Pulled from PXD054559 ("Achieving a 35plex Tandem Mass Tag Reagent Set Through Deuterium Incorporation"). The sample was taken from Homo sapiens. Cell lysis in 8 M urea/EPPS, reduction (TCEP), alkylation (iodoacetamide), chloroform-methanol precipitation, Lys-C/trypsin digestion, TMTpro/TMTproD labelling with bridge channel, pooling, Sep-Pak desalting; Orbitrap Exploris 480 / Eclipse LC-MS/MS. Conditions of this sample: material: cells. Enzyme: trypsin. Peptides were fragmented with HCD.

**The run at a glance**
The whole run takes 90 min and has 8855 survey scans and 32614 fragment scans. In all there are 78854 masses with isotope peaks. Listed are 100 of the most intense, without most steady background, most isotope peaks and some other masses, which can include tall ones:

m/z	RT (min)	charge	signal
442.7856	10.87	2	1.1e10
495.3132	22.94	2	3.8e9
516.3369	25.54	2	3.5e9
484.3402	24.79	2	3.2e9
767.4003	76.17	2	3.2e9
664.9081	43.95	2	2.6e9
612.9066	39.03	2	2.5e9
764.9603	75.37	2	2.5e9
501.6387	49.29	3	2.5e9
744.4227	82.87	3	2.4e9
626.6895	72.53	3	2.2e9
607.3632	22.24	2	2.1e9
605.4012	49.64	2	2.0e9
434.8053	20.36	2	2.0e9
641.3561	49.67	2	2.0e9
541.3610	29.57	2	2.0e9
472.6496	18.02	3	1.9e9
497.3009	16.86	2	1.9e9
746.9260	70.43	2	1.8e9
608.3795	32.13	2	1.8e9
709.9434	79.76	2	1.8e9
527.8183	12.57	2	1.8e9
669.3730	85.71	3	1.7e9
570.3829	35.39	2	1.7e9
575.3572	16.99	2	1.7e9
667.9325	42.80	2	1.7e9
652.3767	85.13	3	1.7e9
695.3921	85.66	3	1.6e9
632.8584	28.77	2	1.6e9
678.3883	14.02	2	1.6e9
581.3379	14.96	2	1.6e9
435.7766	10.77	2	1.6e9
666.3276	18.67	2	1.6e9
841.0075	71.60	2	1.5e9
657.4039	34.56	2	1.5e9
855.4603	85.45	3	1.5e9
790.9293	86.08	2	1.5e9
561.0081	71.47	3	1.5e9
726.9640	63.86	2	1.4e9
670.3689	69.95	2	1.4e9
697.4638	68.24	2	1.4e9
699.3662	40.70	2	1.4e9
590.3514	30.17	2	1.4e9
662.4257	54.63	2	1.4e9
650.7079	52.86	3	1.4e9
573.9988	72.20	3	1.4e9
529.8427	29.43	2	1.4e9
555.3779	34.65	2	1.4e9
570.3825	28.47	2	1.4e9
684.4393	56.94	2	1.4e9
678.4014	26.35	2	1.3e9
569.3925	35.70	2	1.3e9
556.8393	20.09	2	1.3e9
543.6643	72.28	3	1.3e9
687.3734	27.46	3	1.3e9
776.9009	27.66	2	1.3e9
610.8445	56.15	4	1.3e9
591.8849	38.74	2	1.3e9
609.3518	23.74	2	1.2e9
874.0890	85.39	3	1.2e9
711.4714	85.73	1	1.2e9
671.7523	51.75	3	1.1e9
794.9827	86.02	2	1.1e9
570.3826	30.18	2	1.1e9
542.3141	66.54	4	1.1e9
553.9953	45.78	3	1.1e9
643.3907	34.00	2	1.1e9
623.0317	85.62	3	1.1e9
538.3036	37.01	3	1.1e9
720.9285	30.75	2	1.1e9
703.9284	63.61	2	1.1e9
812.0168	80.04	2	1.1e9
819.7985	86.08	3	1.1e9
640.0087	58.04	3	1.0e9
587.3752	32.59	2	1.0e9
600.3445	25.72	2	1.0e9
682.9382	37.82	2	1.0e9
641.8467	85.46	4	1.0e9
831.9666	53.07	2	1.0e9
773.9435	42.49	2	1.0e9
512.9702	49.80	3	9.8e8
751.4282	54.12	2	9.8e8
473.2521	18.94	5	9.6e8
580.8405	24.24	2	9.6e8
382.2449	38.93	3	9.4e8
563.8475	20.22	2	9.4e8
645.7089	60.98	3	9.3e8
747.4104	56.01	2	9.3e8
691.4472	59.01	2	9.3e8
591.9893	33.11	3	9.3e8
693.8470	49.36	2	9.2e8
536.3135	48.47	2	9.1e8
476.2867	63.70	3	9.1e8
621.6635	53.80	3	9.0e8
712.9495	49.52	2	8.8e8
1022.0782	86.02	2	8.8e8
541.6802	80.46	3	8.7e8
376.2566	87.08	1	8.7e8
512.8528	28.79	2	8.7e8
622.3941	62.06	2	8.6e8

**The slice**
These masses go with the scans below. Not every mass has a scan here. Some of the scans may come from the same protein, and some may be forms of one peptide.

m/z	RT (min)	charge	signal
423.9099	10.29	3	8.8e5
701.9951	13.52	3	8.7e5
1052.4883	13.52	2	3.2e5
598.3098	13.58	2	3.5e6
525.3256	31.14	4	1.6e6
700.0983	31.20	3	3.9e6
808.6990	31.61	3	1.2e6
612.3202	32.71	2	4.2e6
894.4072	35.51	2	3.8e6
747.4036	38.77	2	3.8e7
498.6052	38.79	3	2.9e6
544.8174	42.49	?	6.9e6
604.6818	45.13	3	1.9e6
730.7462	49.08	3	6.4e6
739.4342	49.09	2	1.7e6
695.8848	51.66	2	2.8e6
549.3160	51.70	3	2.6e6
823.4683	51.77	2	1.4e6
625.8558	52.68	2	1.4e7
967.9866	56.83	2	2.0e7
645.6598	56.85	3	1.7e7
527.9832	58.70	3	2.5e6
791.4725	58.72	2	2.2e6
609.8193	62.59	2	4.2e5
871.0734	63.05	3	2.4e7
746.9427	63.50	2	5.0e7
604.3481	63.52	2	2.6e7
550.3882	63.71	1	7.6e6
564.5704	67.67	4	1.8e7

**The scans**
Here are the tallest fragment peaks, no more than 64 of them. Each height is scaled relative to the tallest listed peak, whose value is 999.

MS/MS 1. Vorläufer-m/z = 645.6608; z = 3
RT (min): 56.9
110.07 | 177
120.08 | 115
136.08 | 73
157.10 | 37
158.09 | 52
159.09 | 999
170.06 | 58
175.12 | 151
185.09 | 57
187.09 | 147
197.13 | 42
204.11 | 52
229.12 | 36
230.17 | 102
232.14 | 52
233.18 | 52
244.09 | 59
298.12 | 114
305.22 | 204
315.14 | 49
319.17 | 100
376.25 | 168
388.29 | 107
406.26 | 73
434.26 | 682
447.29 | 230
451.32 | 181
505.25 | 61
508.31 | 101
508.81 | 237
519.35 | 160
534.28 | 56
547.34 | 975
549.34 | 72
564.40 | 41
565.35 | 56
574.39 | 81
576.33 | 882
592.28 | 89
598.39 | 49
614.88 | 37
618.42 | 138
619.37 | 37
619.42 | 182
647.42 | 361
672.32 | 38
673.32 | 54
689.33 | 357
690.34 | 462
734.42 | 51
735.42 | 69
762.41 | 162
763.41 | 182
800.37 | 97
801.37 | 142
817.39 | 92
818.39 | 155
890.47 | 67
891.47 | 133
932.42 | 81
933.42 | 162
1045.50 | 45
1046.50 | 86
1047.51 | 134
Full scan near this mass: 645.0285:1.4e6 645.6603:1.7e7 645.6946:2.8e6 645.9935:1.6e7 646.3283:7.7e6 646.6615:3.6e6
Best match: [TMTpro]-AAEWQLDQPSWSGR
Confidence in the match: 99%
Other candidates: -
Identified fragments: 158.09: y1-NH3; 159.09: Imm-W; 175.12: y1; 232.14: y2; 305.22: intact tag; 319.17: y3; 376.25: b1; 447.29: b2; 505.25: y4; 576.33: b3; 592.28: y5; 672.32: y6-NH3; 689.33: y6; 734.42: a4; 762.41: b4; 800.37: y7-NH3; 817.39: y7; 890.47: b5; 932.42: y8; 1045.50: y9

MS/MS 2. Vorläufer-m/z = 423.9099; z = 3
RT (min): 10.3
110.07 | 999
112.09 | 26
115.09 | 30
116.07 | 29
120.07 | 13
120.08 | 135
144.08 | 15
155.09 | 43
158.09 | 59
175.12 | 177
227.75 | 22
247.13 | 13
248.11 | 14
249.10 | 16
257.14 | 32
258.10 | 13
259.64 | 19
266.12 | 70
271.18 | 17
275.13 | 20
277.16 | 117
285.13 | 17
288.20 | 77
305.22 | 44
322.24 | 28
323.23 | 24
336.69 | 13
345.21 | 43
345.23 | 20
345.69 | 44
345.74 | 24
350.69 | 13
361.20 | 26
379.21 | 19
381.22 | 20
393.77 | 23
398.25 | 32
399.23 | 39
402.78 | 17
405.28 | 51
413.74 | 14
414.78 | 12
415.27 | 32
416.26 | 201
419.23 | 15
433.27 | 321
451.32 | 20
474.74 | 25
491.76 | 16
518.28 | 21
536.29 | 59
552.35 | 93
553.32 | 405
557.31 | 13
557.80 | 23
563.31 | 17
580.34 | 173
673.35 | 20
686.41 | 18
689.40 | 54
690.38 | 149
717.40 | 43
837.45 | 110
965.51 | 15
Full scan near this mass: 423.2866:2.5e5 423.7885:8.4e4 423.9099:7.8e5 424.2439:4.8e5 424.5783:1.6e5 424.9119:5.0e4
Best match: [TMTpro]-QFHHQLR
Confidence in the match: 99%
Other candidates: -
Identified fragments: 110.07: Imm-H; 112.09: Imm-R-NH3; 120.08: Imm-F; 158.09: y1-NH3; 175.12: y1; 247.13: int(HH-CO); 257.14: int(FH-CO); 266.12: int(HQ); 271.18: y2-NH3; 275.13: int(HH); 277.16: y4++; 285.13: int(FH); 288.20: y2; 305.22: intact tag; 345.69: y5++; 350.69: b3-NH3++; 379.21: int(HQL); 398.25: y3-H2O; 399.23: y3-NH3; 405.28: a1; 416.26: y3; 419.23: y6++; 433.27: b1; 491.76: b5++; 536.29: y4-NH3; 552.35: a2; 553.32: y4; 563.31: b2-NH3; 580.34: b2; 673.35: y5-NH3; 689.40: a3; 690.38: y5; 717.40: b3; 837.45: y6

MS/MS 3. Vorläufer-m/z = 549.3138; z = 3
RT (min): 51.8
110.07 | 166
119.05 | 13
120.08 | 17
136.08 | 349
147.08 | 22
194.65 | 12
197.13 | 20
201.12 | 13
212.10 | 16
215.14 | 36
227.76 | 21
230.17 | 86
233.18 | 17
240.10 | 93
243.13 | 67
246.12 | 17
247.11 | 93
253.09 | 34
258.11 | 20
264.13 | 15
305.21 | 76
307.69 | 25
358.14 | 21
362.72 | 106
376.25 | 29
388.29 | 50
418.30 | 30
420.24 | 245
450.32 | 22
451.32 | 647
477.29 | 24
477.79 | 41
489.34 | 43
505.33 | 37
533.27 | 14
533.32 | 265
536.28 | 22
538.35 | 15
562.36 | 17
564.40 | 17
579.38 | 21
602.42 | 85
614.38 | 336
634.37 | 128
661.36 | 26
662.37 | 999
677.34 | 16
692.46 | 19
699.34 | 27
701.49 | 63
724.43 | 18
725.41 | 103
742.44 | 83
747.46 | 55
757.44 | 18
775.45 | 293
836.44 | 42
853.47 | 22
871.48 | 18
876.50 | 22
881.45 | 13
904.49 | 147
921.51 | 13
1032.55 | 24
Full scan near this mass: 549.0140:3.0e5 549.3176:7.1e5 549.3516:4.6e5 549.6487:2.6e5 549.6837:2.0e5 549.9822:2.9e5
Best match: [TMTpro]-DLELEQYK[TMTpro]
Confidence in the match: 99%
Other candidates: -
Identified fragments: 136.08: Imm-Y; 215.14: int(LE-CO); 240.10: int(EQ-H2O); 243.13: int(LE); 258.11: int(EQ); 305.21: intact tag; 307.69: y2++; 420.24: b1; 451.32: y1; 505.33: a2; 533.32: b2; 614.38: y2; 634.37: a3; 662.37: b3; 724.43: y3-H2O; 725.41: y3-NH3; 742.44: y3; 747.46: a4; 757.44: b4-H2O; 775.45: b4; 853.47: y4-H2O; 871.48: y4; 876.50: a5; 904.49: b5; 1032.55: b6

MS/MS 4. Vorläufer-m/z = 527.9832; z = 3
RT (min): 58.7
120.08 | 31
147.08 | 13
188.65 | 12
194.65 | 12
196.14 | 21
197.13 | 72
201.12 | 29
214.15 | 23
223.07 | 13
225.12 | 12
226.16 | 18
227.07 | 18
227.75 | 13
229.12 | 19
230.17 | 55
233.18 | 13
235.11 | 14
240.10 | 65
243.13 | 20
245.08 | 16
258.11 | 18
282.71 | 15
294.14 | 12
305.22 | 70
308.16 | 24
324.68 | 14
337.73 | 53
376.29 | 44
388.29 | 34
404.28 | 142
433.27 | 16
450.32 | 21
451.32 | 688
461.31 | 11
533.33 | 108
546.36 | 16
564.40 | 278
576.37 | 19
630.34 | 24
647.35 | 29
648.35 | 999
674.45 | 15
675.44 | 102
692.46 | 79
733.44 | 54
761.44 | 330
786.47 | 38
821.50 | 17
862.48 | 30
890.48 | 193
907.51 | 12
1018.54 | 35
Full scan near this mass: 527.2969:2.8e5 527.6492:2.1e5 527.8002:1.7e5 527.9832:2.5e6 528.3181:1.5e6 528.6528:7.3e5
Best match: [TMTpro]-VEDLEQLK[TMTpro]
Confidence in the match: 99%
Other candidates: -
Identified fragments: 201.12: int(DL-CO); 225.12: int(LE-H2O); 226.16: y1++; 227.07: int(ED-H2O); 229.12: int(DL); 240.10: int(EQ-H2O); 243.13: int(LE); 245.08: int(ED); 258.11: int(EQ); 282.71: y2++; 305.22: intact tag; 376.29: a1; 404.28: b1; 451.32: y1; 533.33: b2; 564.40: y2; 630.34: b3-H2O; 648.35: b3; 674.45: y3-H2O; 675.44: y3-NH3; 692.46: y3; 733.44: a4; 761.44: b4; 821.50: y4; 862.48: a5; 890.48: b5; 1018.54: b6

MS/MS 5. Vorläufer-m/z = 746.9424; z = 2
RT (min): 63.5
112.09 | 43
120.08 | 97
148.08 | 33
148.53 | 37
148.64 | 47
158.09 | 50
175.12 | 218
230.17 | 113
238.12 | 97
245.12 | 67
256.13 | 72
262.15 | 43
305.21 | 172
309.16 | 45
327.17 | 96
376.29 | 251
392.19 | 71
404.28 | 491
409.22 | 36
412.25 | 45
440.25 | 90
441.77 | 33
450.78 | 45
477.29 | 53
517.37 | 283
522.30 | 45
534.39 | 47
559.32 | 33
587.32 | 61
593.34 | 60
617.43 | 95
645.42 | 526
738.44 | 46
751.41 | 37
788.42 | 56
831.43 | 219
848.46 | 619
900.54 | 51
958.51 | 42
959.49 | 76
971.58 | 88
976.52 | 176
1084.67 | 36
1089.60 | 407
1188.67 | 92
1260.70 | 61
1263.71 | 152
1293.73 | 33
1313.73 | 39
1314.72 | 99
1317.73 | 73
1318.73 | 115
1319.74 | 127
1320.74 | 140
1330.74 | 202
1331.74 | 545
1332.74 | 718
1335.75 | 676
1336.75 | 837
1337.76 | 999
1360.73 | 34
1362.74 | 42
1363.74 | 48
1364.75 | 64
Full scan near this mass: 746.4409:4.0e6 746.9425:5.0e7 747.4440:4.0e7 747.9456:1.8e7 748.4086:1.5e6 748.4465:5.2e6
Best match: [TMTpro]-VLQPGTALFSR
Confidence in the match: 99%
Other candidates: -
Identified fragments: 112.09: Imm-R-NH3; 120.08: Imm-F; 158.09: y1-NH3; 175.12: y1; 238.12: int(PGT-H2O); 245.12: y2-NH3; 256.13: int(PGT); 262.15: y2; 305.21: intact tag; 327.17: int(PGTA); 376.29: a1; 392.19: y3-NH3; 404.28: b1; 409.22: y3; 440.25: int(PGTAL); 517.37: b2; 522.30: y4; 587.32: int(PGTALF); 593.34: y5; 617.43: a3; 645.42: b3; 738.44: prec-NH3++; 751.41: y7; 831.43: y8-NH3; 848.46: y8; 900.54: b6; 958.51: y9-H2O; 959.49: y9-NH3; 971.58: b7; 976.52: y9; 1084.67: b8; 1089.60: y10

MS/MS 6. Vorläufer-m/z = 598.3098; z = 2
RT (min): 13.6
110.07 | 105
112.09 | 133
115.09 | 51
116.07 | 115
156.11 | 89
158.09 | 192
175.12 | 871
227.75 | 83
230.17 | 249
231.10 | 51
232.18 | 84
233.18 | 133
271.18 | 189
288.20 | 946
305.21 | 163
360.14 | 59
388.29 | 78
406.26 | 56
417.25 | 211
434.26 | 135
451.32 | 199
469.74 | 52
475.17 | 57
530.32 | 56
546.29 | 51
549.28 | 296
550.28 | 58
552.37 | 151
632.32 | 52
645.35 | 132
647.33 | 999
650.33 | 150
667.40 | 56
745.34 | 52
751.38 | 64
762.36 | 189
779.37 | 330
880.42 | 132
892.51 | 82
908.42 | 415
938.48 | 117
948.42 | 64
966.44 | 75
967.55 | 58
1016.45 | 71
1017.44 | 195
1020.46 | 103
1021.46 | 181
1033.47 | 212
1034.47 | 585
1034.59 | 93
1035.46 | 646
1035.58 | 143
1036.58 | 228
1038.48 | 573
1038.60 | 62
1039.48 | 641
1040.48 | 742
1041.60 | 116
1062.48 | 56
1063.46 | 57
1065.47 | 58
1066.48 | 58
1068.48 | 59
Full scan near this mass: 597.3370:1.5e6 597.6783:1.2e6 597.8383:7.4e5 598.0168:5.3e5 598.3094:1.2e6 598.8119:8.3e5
Best match: [TMTpro]-EDTEELR
Confidence in the match: 99%
Other candidates: -
Identified fragments: 112.09: Imm-R-NH3; 158.09: y1-NH3; 175.12: y1; 231.10: int(TE); 271.18: y2-NH3; 288.20: y2; 305.21: intact tag; 360.14: int(TEE); 406.26: a1; 417.25: y3; 434.26: b1; 475.17: int(DTEE); 546.29: y4; 549.28: b2; 632.32: b3-H2O; 647.33: y5; 650.33: b3; 745.34: y6-NH3; 751.38: a4; 762.36: y6; 779.37: b4; 880.42: a5; 908.42: b5

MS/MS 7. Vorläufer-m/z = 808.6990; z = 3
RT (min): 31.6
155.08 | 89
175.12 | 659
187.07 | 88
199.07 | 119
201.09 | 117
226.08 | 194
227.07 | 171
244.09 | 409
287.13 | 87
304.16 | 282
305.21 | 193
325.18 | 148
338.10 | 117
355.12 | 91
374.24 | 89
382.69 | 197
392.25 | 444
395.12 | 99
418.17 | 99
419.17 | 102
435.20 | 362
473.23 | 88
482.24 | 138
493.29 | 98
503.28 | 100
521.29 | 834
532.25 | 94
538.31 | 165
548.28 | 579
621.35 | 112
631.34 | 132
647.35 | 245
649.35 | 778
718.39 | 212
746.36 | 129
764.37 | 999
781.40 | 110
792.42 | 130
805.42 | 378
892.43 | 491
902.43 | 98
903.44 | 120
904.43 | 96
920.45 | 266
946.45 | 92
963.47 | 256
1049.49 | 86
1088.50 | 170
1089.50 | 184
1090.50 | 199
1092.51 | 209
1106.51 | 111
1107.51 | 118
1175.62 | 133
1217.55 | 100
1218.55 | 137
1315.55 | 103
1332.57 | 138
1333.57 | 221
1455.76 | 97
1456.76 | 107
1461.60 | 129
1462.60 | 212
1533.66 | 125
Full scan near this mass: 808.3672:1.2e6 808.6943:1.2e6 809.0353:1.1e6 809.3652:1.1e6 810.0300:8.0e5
Best match: [TMTpro]-SEQDQAEN[Ammonia-loss]EGEDSAVLMER
Confidence in the match: 75%
Other candidates: something else (confidence 25%)
Identified fragments: 175.12: y1; 187.07: int(EG); 199.07: int(EN[Ammonia-loss]-CO); 201.09: int(AE); 227.07: int(EN[Ammonia-loss]); 244.09: int(QD); 287.13: y2-NH3; 304.16: y2; 305.21: intact tag; 392.25: b1; 418.17: y3-NH3; 435.20: y3; 493.29: a2; 503.28: b2-H2O; 521.29: b2; 548.28: y4; 621.35: a3; 631.34: b3-H2O; 647.35: y5; 649.35: b3; 718.39: y6; 746.36: b4-H2O; 764.37: b4; 805.42: y7; 892.43: b5; 902.43: y8-H2O; 920.45: y8; 946.45: b6-NH3; 963.47: b6; 1049.49: y9; 1088.50: y10-H2O; 1089.50: y10-H2O isotope; 1090.50: y10-H2O 2nd isotope; 1092.51: b7; 1106.51: y10; 1107.51: y10 isotope; 1217.55: y11-H2O; 1218.55: y11-H2O isotope; 1315.55: y12-NH3; 1332.57: y12; 1333.57: y12 isotope; 1461.60: y13; 1462.60: y13 isotope

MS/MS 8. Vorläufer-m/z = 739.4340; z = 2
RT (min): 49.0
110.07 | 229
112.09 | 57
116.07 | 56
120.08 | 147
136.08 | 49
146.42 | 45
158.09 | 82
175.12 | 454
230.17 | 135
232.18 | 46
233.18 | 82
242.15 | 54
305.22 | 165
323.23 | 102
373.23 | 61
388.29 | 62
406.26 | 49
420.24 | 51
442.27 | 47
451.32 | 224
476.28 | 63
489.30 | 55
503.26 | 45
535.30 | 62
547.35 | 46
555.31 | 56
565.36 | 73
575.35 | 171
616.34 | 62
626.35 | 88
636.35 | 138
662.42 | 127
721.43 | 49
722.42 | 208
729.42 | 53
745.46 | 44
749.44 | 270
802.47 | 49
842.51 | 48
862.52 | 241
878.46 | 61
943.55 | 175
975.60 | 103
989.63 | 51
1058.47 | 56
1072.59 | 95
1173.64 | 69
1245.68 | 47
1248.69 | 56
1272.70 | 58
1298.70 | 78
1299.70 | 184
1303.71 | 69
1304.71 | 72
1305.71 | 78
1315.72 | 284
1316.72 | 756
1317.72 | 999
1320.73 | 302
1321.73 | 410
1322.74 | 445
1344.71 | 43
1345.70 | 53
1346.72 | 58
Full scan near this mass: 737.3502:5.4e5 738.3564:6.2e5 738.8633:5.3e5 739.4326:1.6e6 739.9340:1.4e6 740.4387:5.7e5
Best match: [TMTpro]-TETLLLQAER
Confidence in the match: 99%
Other candidates: -
Identified fragments: 112.09: Imm-R-NH3; 158.09: y1-NH3; 175.12: y1; 305.22: intact tag; 406.26: b1; 503.26: y4; 535.30: b2; 616.34: y5; 636.35: b3; 729.42: y6; 749.44: b4; 842.51: y7; 862.52: b5; 943.55: y8; 975.60: b6; 1072.59: y9

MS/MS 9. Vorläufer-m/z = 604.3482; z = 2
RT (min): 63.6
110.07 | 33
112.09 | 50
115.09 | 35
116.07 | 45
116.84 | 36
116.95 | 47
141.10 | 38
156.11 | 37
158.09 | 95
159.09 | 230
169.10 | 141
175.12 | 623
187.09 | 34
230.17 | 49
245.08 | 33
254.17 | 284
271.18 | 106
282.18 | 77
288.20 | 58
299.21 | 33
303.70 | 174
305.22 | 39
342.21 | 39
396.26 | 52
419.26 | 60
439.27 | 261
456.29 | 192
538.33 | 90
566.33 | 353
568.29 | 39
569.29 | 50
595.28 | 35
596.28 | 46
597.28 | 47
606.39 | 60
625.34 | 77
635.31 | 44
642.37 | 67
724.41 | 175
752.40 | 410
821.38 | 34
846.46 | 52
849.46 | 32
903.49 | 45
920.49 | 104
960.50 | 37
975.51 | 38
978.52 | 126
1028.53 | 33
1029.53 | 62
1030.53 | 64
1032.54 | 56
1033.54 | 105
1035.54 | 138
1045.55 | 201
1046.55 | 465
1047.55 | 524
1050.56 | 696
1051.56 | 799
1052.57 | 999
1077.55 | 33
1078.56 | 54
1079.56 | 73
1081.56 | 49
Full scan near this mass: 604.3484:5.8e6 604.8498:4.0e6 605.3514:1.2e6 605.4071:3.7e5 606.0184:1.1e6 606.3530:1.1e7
Best match: [TMTpro]-GGFWPALR
Confidence in the match: 99%
Other candidates: -
Identified fragments: 112.09: Imm-R-NH3; 158.09: y1-NH3; 159.09: Imm-W; 175.12: y1; 271.18: y2-NH3; 282.18: int(PAL); 288.20: y2; 305.22: intact tag; 342.21: y3-NH3; 419.26: b2; 439.27: y4-NH3; 456.29: y4; 538.33: a3; 566.33: b3; 625.34: y5-NH3; 642.37: y5; 724.41: a4; 752.40: b4; 846.46: y7; 849.46: b5; 920.49: b6

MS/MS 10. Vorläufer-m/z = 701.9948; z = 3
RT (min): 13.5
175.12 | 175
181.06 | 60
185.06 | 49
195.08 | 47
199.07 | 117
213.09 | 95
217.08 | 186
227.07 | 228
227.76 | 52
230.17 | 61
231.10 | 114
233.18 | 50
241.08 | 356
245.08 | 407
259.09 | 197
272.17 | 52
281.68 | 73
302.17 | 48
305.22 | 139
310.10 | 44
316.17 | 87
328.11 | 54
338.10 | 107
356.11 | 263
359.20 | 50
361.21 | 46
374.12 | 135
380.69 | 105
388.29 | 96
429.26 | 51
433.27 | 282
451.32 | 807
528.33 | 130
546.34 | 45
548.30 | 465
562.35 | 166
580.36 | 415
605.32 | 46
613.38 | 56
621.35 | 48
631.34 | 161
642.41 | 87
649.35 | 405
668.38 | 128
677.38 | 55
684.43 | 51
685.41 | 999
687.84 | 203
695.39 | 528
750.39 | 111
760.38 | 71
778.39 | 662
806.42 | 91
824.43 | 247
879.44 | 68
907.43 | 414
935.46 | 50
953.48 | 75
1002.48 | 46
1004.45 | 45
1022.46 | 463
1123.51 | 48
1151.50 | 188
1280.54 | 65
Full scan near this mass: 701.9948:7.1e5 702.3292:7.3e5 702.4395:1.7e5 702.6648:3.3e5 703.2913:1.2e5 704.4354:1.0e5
Best match: [TMTpro]-QDTEEDEEEDEK[TMTpro]
Confidence in the match: 99%
Other candidates: -
Identified fragments: 199.07: int(DT-H2O); 213.09: int(TE-H2O); 217.08: int(DT); 227.07: int(ED-H2O); 231.10: int(TE); 241.08: int(EE-H2O); 245.08: int(ED); 259.09: int(EE); 281.68: y2-H2O++; 305.22: intact tag; 356.11: int(EED-H2O); 374.12: int(EED); 433.27: b1; 451.32: y1; 548.30: b2; 562.35: y2-H2O; 580.36: y2; 621.35: a3; 631.34: b3-H2O; 649.35: b3; 677.38: y3-H2O; 695.39: y3; 750.39: a4; 760.38: b4-H2O; 778.39: b4; 806.42: y4-H2O; 824.43: y4; 879.44: a5; 907.43: b5; 935.46: y5-H2O; 953.48: y5; 1004.45: b6-H2O; 1022.46: b6; 1123.51: a7; 1151.50: b7; 1280.54: b8

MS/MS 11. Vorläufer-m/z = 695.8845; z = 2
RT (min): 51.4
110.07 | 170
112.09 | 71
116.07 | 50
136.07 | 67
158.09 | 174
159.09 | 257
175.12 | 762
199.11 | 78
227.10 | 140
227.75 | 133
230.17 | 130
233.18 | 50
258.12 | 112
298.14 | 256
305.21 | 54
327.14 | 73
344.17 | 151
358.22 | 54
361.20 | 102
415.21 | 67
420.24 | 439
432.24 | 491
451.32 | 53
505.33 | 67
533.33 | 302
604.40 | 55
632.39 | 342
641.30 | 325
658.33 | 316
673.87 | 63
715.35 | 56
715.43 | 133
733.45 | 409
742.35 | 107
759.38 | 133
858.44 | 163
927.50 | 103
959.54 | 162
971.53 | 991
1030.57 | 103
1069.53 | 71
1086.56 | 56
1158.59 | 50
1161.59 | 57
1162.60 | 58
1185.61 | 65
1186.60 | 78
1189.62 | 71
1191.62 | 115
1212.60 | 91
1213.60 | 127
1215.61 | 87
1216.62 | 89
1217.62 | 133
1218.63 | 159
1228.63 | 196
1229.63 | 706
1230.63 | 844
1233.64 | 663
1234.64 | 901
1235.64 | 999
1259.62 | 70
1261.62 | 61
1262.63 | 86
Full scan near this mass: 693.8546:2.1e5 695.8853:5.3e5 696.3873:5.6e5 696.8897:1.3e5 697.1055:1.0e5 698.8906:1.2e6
Best match: [TMTpro]-DIVTPEAWR
Confidence in the match: 99%
Other candidates: -
Identified fragments: 112.09: Imm-R-NH3; 158.09: y1-NH3; 159.09: Imm-W; 175.12: y1; 199.11: int(TP); 227.10: int(PE); 258.12: int(AW); 298.14: int(PEA); 305.21: intact tag; 344.17: y2-NH3; 361.20: y2; 415.21: y3-NH3; 420.24: b1; 432.24: y3; 505.33: a2; 533.33: b2; 604.40: a3; 632.39: b3; 641.30: y5-NH3; 658.33: y5; 715.43: b4-H2O; 733.45: b4; 742.35: y6-NH3; 759.38: y6; 858.44: y7; 959.54: b6; 971.53: y8; 1030.57: b7

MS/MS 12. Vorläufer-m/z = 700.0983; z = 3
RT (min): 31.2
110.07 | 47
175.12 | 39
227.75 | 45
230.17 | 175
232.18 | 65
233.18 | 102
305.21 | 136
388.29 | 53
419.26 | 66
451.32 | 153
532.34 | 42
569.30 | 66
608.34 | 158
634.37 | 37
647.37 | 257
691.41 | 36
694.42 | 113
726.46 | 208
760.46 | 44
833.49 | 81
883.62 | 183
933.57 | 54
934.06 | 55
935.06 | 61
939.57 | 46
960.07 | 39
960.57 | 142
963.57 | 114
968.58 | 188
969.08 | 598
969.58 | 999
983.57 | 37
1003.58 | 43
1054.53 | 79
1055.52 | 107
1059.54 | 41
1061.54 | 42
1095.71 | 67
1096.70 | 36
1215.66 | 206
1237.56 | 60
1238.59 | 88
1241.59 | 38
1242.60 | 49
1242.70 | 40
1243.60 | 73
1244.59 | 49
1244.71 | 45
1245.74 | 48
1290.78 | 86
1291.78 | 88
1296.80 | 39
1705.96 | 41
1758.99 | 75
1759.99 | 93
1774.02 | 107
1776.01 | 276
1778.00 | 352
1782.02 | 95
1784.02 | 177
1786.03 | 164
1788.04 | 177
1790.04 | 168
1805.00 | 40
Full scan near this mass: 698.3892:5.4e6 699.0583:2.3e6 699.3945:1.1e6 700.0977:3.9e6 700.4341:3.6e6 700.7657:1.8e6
Best match: [TMTpro]-NLDISRPDK[TMTpro]K[TMTpro]
Confidence in the match: 99%
Other candidates: -
Identified fragments: 305.21: intact tag; 419.26: b1; 451.32: y1; 532.34: b2; 608.34: b8++; 647.37: b3; 694.42: prec-NH3+++; 726.46: y7++; 760.46: b4; 883.62: y2; 1003.58: b6; 1215.66: b8

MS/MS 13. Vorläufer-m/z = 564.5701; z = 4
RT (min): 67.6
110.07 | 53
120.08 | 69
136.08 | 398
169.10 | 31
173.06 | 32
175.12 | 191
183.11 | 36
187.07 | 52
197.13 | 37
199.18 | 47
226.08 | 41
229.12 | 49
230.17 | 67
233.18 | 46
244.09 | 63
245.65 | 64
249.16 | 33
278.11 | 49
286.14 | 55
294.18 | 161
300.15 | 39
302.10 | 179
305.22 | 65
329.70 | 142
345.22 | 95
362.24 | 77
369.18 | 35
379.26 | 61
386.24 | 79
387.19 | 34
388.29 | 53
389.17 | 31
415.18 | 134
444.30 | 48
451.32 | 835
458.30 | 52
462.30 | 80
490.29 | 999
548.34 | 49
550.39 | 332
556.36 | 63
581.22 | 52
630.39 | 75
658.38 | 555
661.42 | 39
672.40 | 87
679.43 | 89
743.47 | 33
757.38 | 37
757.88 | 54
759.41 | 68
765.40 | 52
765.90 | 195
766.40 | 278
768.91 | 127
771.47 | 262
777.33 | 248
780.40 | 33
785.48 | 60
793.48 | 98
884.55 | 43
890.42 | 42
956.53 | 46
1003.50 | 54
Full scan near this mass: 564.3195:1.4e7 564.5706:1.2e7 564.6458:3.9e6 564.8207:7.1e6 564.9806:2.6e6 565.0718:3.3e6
Best match: [TMTpro]-GQPAIIDGELYNEVK[TMTpro] as its M+1 isotope
Confidence in the match: 99%
Other candidates: -
Identified fragments: 136.08: Imm-Y; 169.10: int(PA); 173.06: int(DG); 187.07: int(GE); 226.08: int(NE-H2O); 229.12: int(ID); 244.09: int(NE); 278.11: int(YN); 286.14: int(IDG); 300.15: int(GEL); 302.10: int(DGE); 305.22: intact tag; 362.24: b1; 415.18: int(IDGE); 451.32: y1; 462.30: a2; 490.29: b2; 550.39: y2; 630.39: a4; 658.38: b4; 661.42: y3-H2O; 679.43: y3; 743.47: a5; 771.47: b5; 793.48: y4; 884.55: b6; 956.53: y5

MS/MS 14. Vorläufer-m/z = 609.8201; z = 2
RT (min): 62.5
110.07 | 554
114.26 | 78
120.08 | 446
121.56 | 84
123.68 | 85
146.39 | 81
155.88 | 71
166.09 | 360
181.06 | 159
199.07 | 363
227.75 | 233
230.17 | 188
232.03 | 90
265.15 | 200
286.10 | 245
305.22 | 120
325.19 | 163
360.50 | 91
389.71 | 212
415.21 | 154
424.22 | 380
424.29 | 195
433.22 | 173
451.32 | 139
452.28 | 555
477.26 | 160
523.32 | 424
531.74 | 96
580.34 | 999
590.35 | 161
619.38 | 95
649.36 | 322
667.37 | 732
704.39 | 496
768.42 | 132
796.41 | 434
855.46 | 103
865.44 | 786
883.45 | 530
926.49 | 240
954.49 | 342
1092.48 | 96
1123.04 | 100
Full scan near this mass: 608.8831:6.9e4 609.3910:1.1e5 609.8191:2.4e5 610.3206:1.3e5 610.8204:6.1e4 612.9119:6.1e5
Best match: [TMTpro]-FAGSESAVF
Confidence in the match: 99%
Other candidates: -
Identified fragments: 120.08: Imm-F; 166.09: y1; 265.15: y2; 305.22: intact tag; 424.29: a1; 452.28: b1; 523.32: b2; 580.34: b3; 649.36: b4-H2O; 667.37: b4; 768.42: a5; 796.41: b5; 855.46: a6; 865.44: b6-H2O; 883.45: b6; 926.49: a7; 954.49: b7

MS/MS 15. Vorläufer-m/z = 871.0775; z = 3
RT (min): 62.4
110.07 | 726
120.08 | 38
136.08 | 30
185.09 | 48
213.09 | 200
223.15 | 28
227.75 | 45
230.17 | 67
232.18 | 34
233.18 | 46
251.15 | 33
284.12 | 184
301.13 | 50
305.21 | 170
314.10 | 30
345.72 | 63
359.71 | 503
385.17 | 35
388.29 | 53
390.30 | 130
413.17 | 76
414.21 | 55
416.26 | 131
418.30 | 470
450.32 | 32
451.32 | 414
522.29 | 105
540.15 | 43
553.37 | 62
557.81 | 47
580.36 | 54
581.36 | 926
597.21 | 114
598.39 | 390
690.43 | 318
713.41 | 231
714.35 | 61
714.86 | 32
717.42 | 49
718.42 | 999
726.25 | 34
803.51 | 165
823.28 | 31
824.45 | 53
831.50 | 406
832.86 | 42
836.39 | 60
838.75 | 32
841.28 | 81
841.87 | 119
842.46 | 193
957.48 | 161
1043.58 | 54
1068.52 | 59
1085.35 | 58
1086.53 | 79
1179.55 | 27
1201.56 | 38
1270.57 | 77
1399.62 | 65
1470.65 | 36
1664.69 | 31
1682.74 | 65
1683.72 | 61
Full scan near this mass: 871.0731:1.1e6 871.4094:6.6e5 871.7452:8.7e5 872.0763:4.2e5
Best match: unknown

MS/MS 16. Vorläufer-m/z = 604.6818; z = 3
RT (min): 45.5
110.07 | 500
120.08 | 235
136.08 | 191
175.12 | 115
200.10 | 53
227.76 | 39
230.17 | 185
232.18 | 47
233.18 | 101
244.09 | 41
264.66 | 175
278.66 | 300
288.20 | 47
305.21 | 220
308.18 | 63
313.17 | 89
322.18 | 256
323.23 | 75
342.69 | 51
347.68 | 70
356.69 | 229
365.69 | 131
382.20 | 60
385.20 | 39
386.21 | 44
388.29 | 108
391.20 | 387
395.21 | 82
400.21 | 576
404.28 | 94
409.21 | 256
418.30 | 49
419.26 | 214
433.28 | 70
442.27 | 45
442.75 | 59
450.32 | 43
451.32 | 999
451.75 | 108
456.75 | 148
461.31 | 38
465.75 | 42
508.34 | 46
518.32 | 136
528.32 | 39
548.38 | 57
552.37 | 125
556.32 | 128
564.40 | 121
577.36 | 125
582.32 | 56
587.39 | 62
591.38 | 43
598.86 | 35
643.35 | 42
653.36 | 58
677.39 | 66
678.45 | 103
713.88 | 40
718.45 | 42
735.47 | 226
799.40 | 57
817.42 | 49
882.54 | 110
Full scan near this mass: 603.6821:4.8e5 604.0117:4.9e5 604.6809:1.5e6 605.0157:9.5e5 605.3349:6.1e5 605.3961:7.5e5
Best match: [TMTpro]-GGHSSSLFGNIK[TMTpro]
Confidence in the match: 99%
Other candidates: -
Identified fragments: 110.07: Imm-H; 120.08: Imm-F; 278.66: b3++; 305.21: intact tag; 313.17: b4-H2O++; 322.18: b4++; 356.69: b5-H2O++; 365.69: b5++; 400.21: b6-H2O++; 409.21: b6++; 419.26: b2; 451.32: y1; 456.75: b7-H2O++; 465.75: b7++; 528.32: a3; 556.32: b3; 564.40: y2; 643.35: b4; 678.45: y3; 718.45: y4-NH3; 735.47: y4; 799.40: b6-H2O; 817.42: b6; 882.54: y5

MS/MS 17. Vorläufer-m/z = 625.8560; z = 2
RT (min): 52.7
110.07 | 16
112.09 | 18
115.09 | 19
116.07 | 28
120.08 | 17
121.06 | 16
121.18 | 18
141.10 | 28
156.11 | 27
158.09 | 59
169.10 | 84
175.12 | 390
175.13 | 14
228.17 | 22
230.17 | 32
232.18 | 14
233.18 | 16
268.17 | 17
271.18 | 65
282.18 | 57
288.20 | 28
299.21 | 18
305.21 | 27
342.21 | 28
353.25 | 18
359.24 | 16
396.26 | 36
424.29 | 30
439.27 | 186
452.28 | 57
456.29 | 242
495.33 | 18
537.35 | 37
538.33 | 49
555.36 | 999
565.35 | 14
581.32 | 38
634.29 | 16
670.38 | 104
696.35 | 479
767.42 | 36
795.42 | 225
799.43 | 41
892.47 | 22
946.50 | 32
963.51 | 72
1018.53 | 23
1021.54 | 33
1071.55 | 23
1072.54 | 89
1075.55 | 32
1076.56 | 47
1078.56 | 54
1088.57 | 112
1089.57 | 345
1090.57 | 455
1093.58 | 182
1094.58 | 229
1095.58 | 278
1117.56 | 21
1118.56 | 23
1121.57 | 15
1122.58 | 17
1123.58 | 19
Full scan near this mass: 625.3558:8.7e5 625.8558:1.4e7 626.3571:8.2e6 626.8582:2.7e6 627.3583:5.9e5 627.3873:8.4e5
Best match: [TMTpro]-FEDVPALR
Confidence in the match: 99%
Other candidates: -
Identified fragments: 112.09: Imm-R-NH3; 120.08: Imm-F; 141.10: int(PA-CO); 158.09: y1-NH3; 169.10: int(PA); 175.12: y1; 268.17: int(VPA); 271.18: y2-NH3; 282.18: int(PAL); 288.20: y2; 305.21: intact tag; 342.21: y3-NH3; 359.24: y3; 424.29: a1; 439.27: y4-NH3; 452.28: b1; 456.29: y4; 538.33: y5-NH3; 555.36: y5; 581.32: b2; 670.38: y6; 696.35: b3; 767.42: a4; 795.42: b4; 799.43: y7; 892.47: b5; 963.51: b6

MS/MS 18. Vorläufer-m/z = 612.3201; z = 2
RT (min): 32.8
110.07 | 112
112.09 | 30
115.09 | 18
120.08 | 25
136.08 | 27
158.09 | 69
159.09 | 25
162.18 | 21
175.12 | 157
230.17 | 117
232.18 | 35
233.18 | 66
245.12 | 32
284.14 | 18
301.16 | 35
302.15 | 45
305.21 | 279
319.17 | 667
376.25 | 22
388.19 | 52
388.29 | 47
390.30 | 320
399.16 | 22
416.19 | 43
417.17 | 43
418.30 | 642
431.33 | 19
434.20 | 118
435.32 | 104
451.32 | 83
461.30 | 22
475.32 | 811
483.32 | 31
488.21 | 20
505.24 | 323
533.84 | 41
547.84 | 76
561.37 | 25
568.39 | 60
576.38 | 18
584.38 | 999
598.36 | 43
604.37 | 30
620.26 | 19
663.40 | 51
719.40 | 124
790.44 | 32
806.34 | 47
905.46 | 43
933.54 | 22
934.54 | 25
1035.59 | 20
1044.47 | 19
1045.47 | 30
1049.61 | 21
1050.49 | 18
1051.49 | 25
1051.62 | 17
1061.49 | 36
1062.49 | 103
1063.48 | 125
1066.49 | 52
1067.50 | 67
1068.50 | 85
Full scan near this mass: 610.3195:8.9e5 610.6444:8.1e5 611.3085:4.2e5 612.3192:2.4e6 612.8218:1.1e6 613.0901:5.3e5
Best match: [TMTpro]-IWDAN[Deamidated]GSR
Confidence in the match: 99%
Other candidates: -
Identified fragments: 112.09: Imm-R-NH3; 158.09: y1-NH3; 159.09: Imm-W; 175.12: y1; 245.12: y2-NH3; 301.16: y3-H2O; 302.15: y3-NH3; 305.21: intact tag; 319.17: y3; 390.30: a1; 416.19: y4-H2O; 417.17: y4-NH3; 418.30: b1; 434.20: y4; 488.21: y5-NH3; 505.24: y5; 576.38: a2; 604.37: b2; 620.26: y6; 719.40: b3; 790.44: b4; 806.34: y7; 905.46: b5

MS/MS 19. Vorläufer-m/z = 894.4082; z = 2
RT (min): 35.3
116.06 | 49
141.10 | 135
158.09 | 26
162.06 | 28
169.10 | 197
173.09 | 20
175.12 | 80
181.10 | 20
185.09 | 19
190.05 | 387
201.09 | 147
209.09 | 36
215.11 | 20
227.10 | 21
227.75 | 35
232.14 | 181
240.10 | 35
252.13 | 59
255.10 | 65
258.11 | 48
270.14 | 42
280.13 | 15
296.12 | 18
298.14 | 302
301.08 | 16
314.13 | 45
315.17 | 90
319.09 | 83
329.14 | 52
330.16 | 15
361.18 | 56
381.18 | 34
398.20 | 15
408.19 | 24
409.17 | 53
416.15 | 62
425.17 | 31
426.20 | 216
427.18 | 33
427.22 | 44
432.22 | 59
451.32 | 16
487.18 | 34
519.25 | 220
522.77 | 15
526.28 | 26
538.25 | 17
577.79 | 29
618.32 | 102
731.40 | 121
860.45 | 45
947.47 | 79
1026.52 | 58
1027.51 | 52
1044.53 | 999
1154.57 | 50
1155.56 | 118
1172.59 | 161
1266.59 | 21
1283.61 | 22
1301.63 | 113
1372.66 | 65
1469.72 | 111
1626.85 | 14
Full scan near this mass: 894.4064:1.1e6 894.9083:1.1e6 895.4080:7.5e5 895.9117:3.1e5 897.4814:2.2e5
Best match: [Acetyl]-M[Oxidation]EPAEQPSELVSAEGR
Confidence in the match: 99%
Other candidates: -
Identified fragments: 141.10: int(PA-CO); 158.09: y1-NH3; 162.06: a1; 169.10: int(PA); 173.09: int(AE-CO); 175.12: y1; 185.09: int(PS); 190.05: b1; 201.09: int(AE); 209.09: int(EP-H2O); 215.11: y2-NH3; 227.10: int(EP); 232.14: y2; 240.10: int(EQ-H2O); 255.10: b2-CH4SO; 258.11: int(EQ); 280.13: int(EPA-H2O); 296.12: int(PSE-H2O); 298.14: int(EPA); 301.08: b2-H2O; 314.13: int(PSE); 319.09: b2; 329.14: int(AEQ); 330.16: int(SEL); 361.18: y3; 416.15: b3; 426.20: int(PAEQ); 427.18: int(EPAE); 427.22: int(PSEL); 432.22: y4; 487.18: b4; 519.25: y5; 522.77: y10++; 526.28: int(PSELV); 577.79: y11-H2O++; 618.32: y6; 731.40: y7; 860.45: y8; 947.47: y9; 1026.52: y10-H2O; 1027.51: y10-NH3; 1044.53: y10; 1154.57: y11-H2O; 1155.56: y11-NH3; 1172.59: y11; 1283.61: y12-H2O; 1301.63: y12; 1372.66: y13; 1469.72: y14

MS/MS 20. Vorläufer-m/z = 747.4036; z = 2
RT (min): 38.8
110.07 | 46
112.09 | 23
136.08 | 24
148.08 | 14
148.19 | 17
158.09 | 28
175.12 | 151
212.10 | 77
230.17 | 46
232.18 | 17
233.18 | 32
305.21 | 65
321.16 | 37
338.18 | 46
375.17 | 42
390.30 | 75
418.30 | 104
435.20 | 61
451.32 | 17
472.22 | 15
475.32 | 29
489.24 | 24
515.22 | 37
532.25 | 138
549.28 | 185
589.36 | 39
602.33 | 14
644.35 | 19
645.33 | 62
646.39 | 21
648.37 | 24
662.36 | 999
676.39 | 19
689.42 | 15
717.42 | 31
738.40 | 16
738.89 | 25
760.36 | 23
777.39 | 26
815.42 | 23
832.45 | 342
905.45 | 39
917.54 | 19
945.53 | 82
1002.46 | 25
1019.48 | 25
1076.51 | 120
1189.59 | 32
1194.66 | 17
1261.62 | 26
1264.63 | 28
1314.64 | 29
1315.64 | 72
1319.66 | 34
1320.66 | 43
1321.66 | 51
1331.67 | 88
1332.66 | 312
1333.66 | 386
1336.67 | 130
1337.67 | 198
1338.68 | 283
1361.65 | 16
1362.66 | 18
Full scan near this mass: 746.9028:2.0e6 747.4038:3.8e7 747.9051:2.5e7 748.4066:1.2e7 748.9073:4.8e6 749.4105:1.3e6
Best match: [TMTpro]-LGNGADLPNYR
Confidence in the match: 99%
Other candidates: -
Identified fragments: 112.09: Imm-R-NH3; 136.08: Imm-Y; 158.09: y1-NH3; 175.12: y1; 212.10: int(PN); 305.21: intact tag; 321.16: y2-NH3; 338.18: y2; 375.17: int(PNY); 390.30: a1; 418.30: b1; 435.20: y3-NH3; 475.32: b2; 532.25: y4-NH3; 549.28: y4; 589.36: b3; 645.33: y5-NH3; 646.39: b4; 662.36: y5; 689.42: a5; 717.42: b5; 738.40: prec-H2O++; 738.89: prec-NH3++; 760.36: y6-NH3; 777.39: y6; 815.42: b6-NH3; 832.45: b6; 905.45: y8; 917.54: a7; 945.53: b7; 1002.46: y9-NH3; 1019.48: y9; 1076.51: y10

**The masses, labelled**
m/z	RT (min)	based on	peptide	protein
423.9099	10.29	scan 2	[TMTpro]-QFHHQLR	EIF3C (or a close relative)
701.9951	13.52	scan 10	[TMTpro]-QDTEEDEEEDEK[TMTpro]	NUDC
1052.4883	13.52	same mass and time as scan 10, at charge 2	[TMTpro]-QDTEEDEEEDEK[TMTpro]	NUDC
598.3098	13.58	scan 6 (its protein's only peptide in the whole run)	[TMTpro]-EDTEELR	GPATCH8 (rests on one peptide)
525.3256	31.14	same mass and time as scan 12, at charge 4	[TMTpro]-NLDISRPDK[TMTpro]K[TMTpro]	STT3A
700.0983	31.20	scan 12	[TMTpro]-NLDISRPDK[TMTpro]K[TMTpro]	STT3A
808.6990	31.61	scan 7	[TMTpro]-SEQDQAEN[Ammonia-loss]EGEDSAVLMER (uncertain)	EIF3C (or a close relative), if the peptide is right
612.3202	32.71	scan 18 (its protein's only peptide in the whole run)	[TMTpro]-IWDAN[Deamidated]GSR	TYMS (rests on one peptide)
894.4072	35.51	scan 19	[Acetyl]-M[Oxidation]EPAEQPSELVSAEGR	RABIF
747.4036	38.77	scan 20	[TMTpro]-LGNGADLPNYR	NUDC
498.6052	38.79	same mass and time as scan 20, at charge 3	[TMTpro]-LGNGADLPNYR	NUDC
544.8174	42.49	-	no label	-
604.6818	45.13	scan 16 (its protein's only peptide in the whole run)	[TMTpro]-GGHSSSLFGNIK[TMTpro]	MAN1A1 (rests on one peptide)
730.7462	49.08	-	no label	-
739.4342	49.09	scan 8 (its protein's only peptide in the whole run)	[TMTpro]-TETLLLQAER	NICOL1 (rests on one peptide)
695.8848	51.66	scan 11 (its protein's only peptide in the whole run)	[TMTpro]-DIVTPEAWR	ARID1B (rests on one peptide)
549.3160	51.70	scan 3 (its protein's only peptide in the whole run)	[TMTpro]-DLELEQYK[TMTpro]	DYNC2LI1 (rests on one peptide)
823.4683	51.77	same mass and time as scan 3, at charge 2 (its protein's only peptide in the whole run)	[TMTpro]-DLELEQYK[TMTpro]	DYNC2LI1 (rests on one peptide)
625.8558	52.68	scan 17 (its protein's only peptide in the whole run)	[TMTpro]-FEDVPALR	AIRIM (rests on one peptide)
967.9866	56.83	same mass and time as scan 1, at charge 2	[TMTpro]-AAEWQLDQPSWSGR	NECAP2
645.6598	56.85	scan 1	[TMTpro]-AAEWQLDQPSWSGR	NECAP2
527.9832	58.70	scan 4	[TMTpro]-VEDLEQLK[TMTpro]	PCNT
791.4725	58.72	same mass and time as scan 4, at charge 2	[TMTpro]-VEDLEQLK[TMTpro]	PCNT
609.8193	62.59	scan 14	[TMTpro]-FAGSESAVF	ITGA3
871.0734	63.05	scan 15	no label	-
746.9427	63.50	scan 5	[TMTpro]-VLQPGTALFSR	RABIF
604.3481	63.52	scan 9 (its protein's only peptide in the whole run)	[TMTpro]-GGFWPALR	PXMP2 (rests on one peptide)
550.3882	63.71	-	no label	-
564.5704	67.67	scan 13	[TMTpro]-GQPAIIDGELYNEVK[TMTpro] as its M+1 isotope	NUDC

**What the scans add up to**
- Scans 5 and 19: 2 peptides of Guanine nucleotide exchange factor MSS4 (RABIF, P47224). These scans cover residues 1-16 and 30-40 of its 123 residues.
- Scans 10, 13 and 20: 3 peptides of Nuclear migration protein nudC (NUDC, Q9Y266). These scans cover residues 143-154, 163-173 and 213-227 of its 331 residues.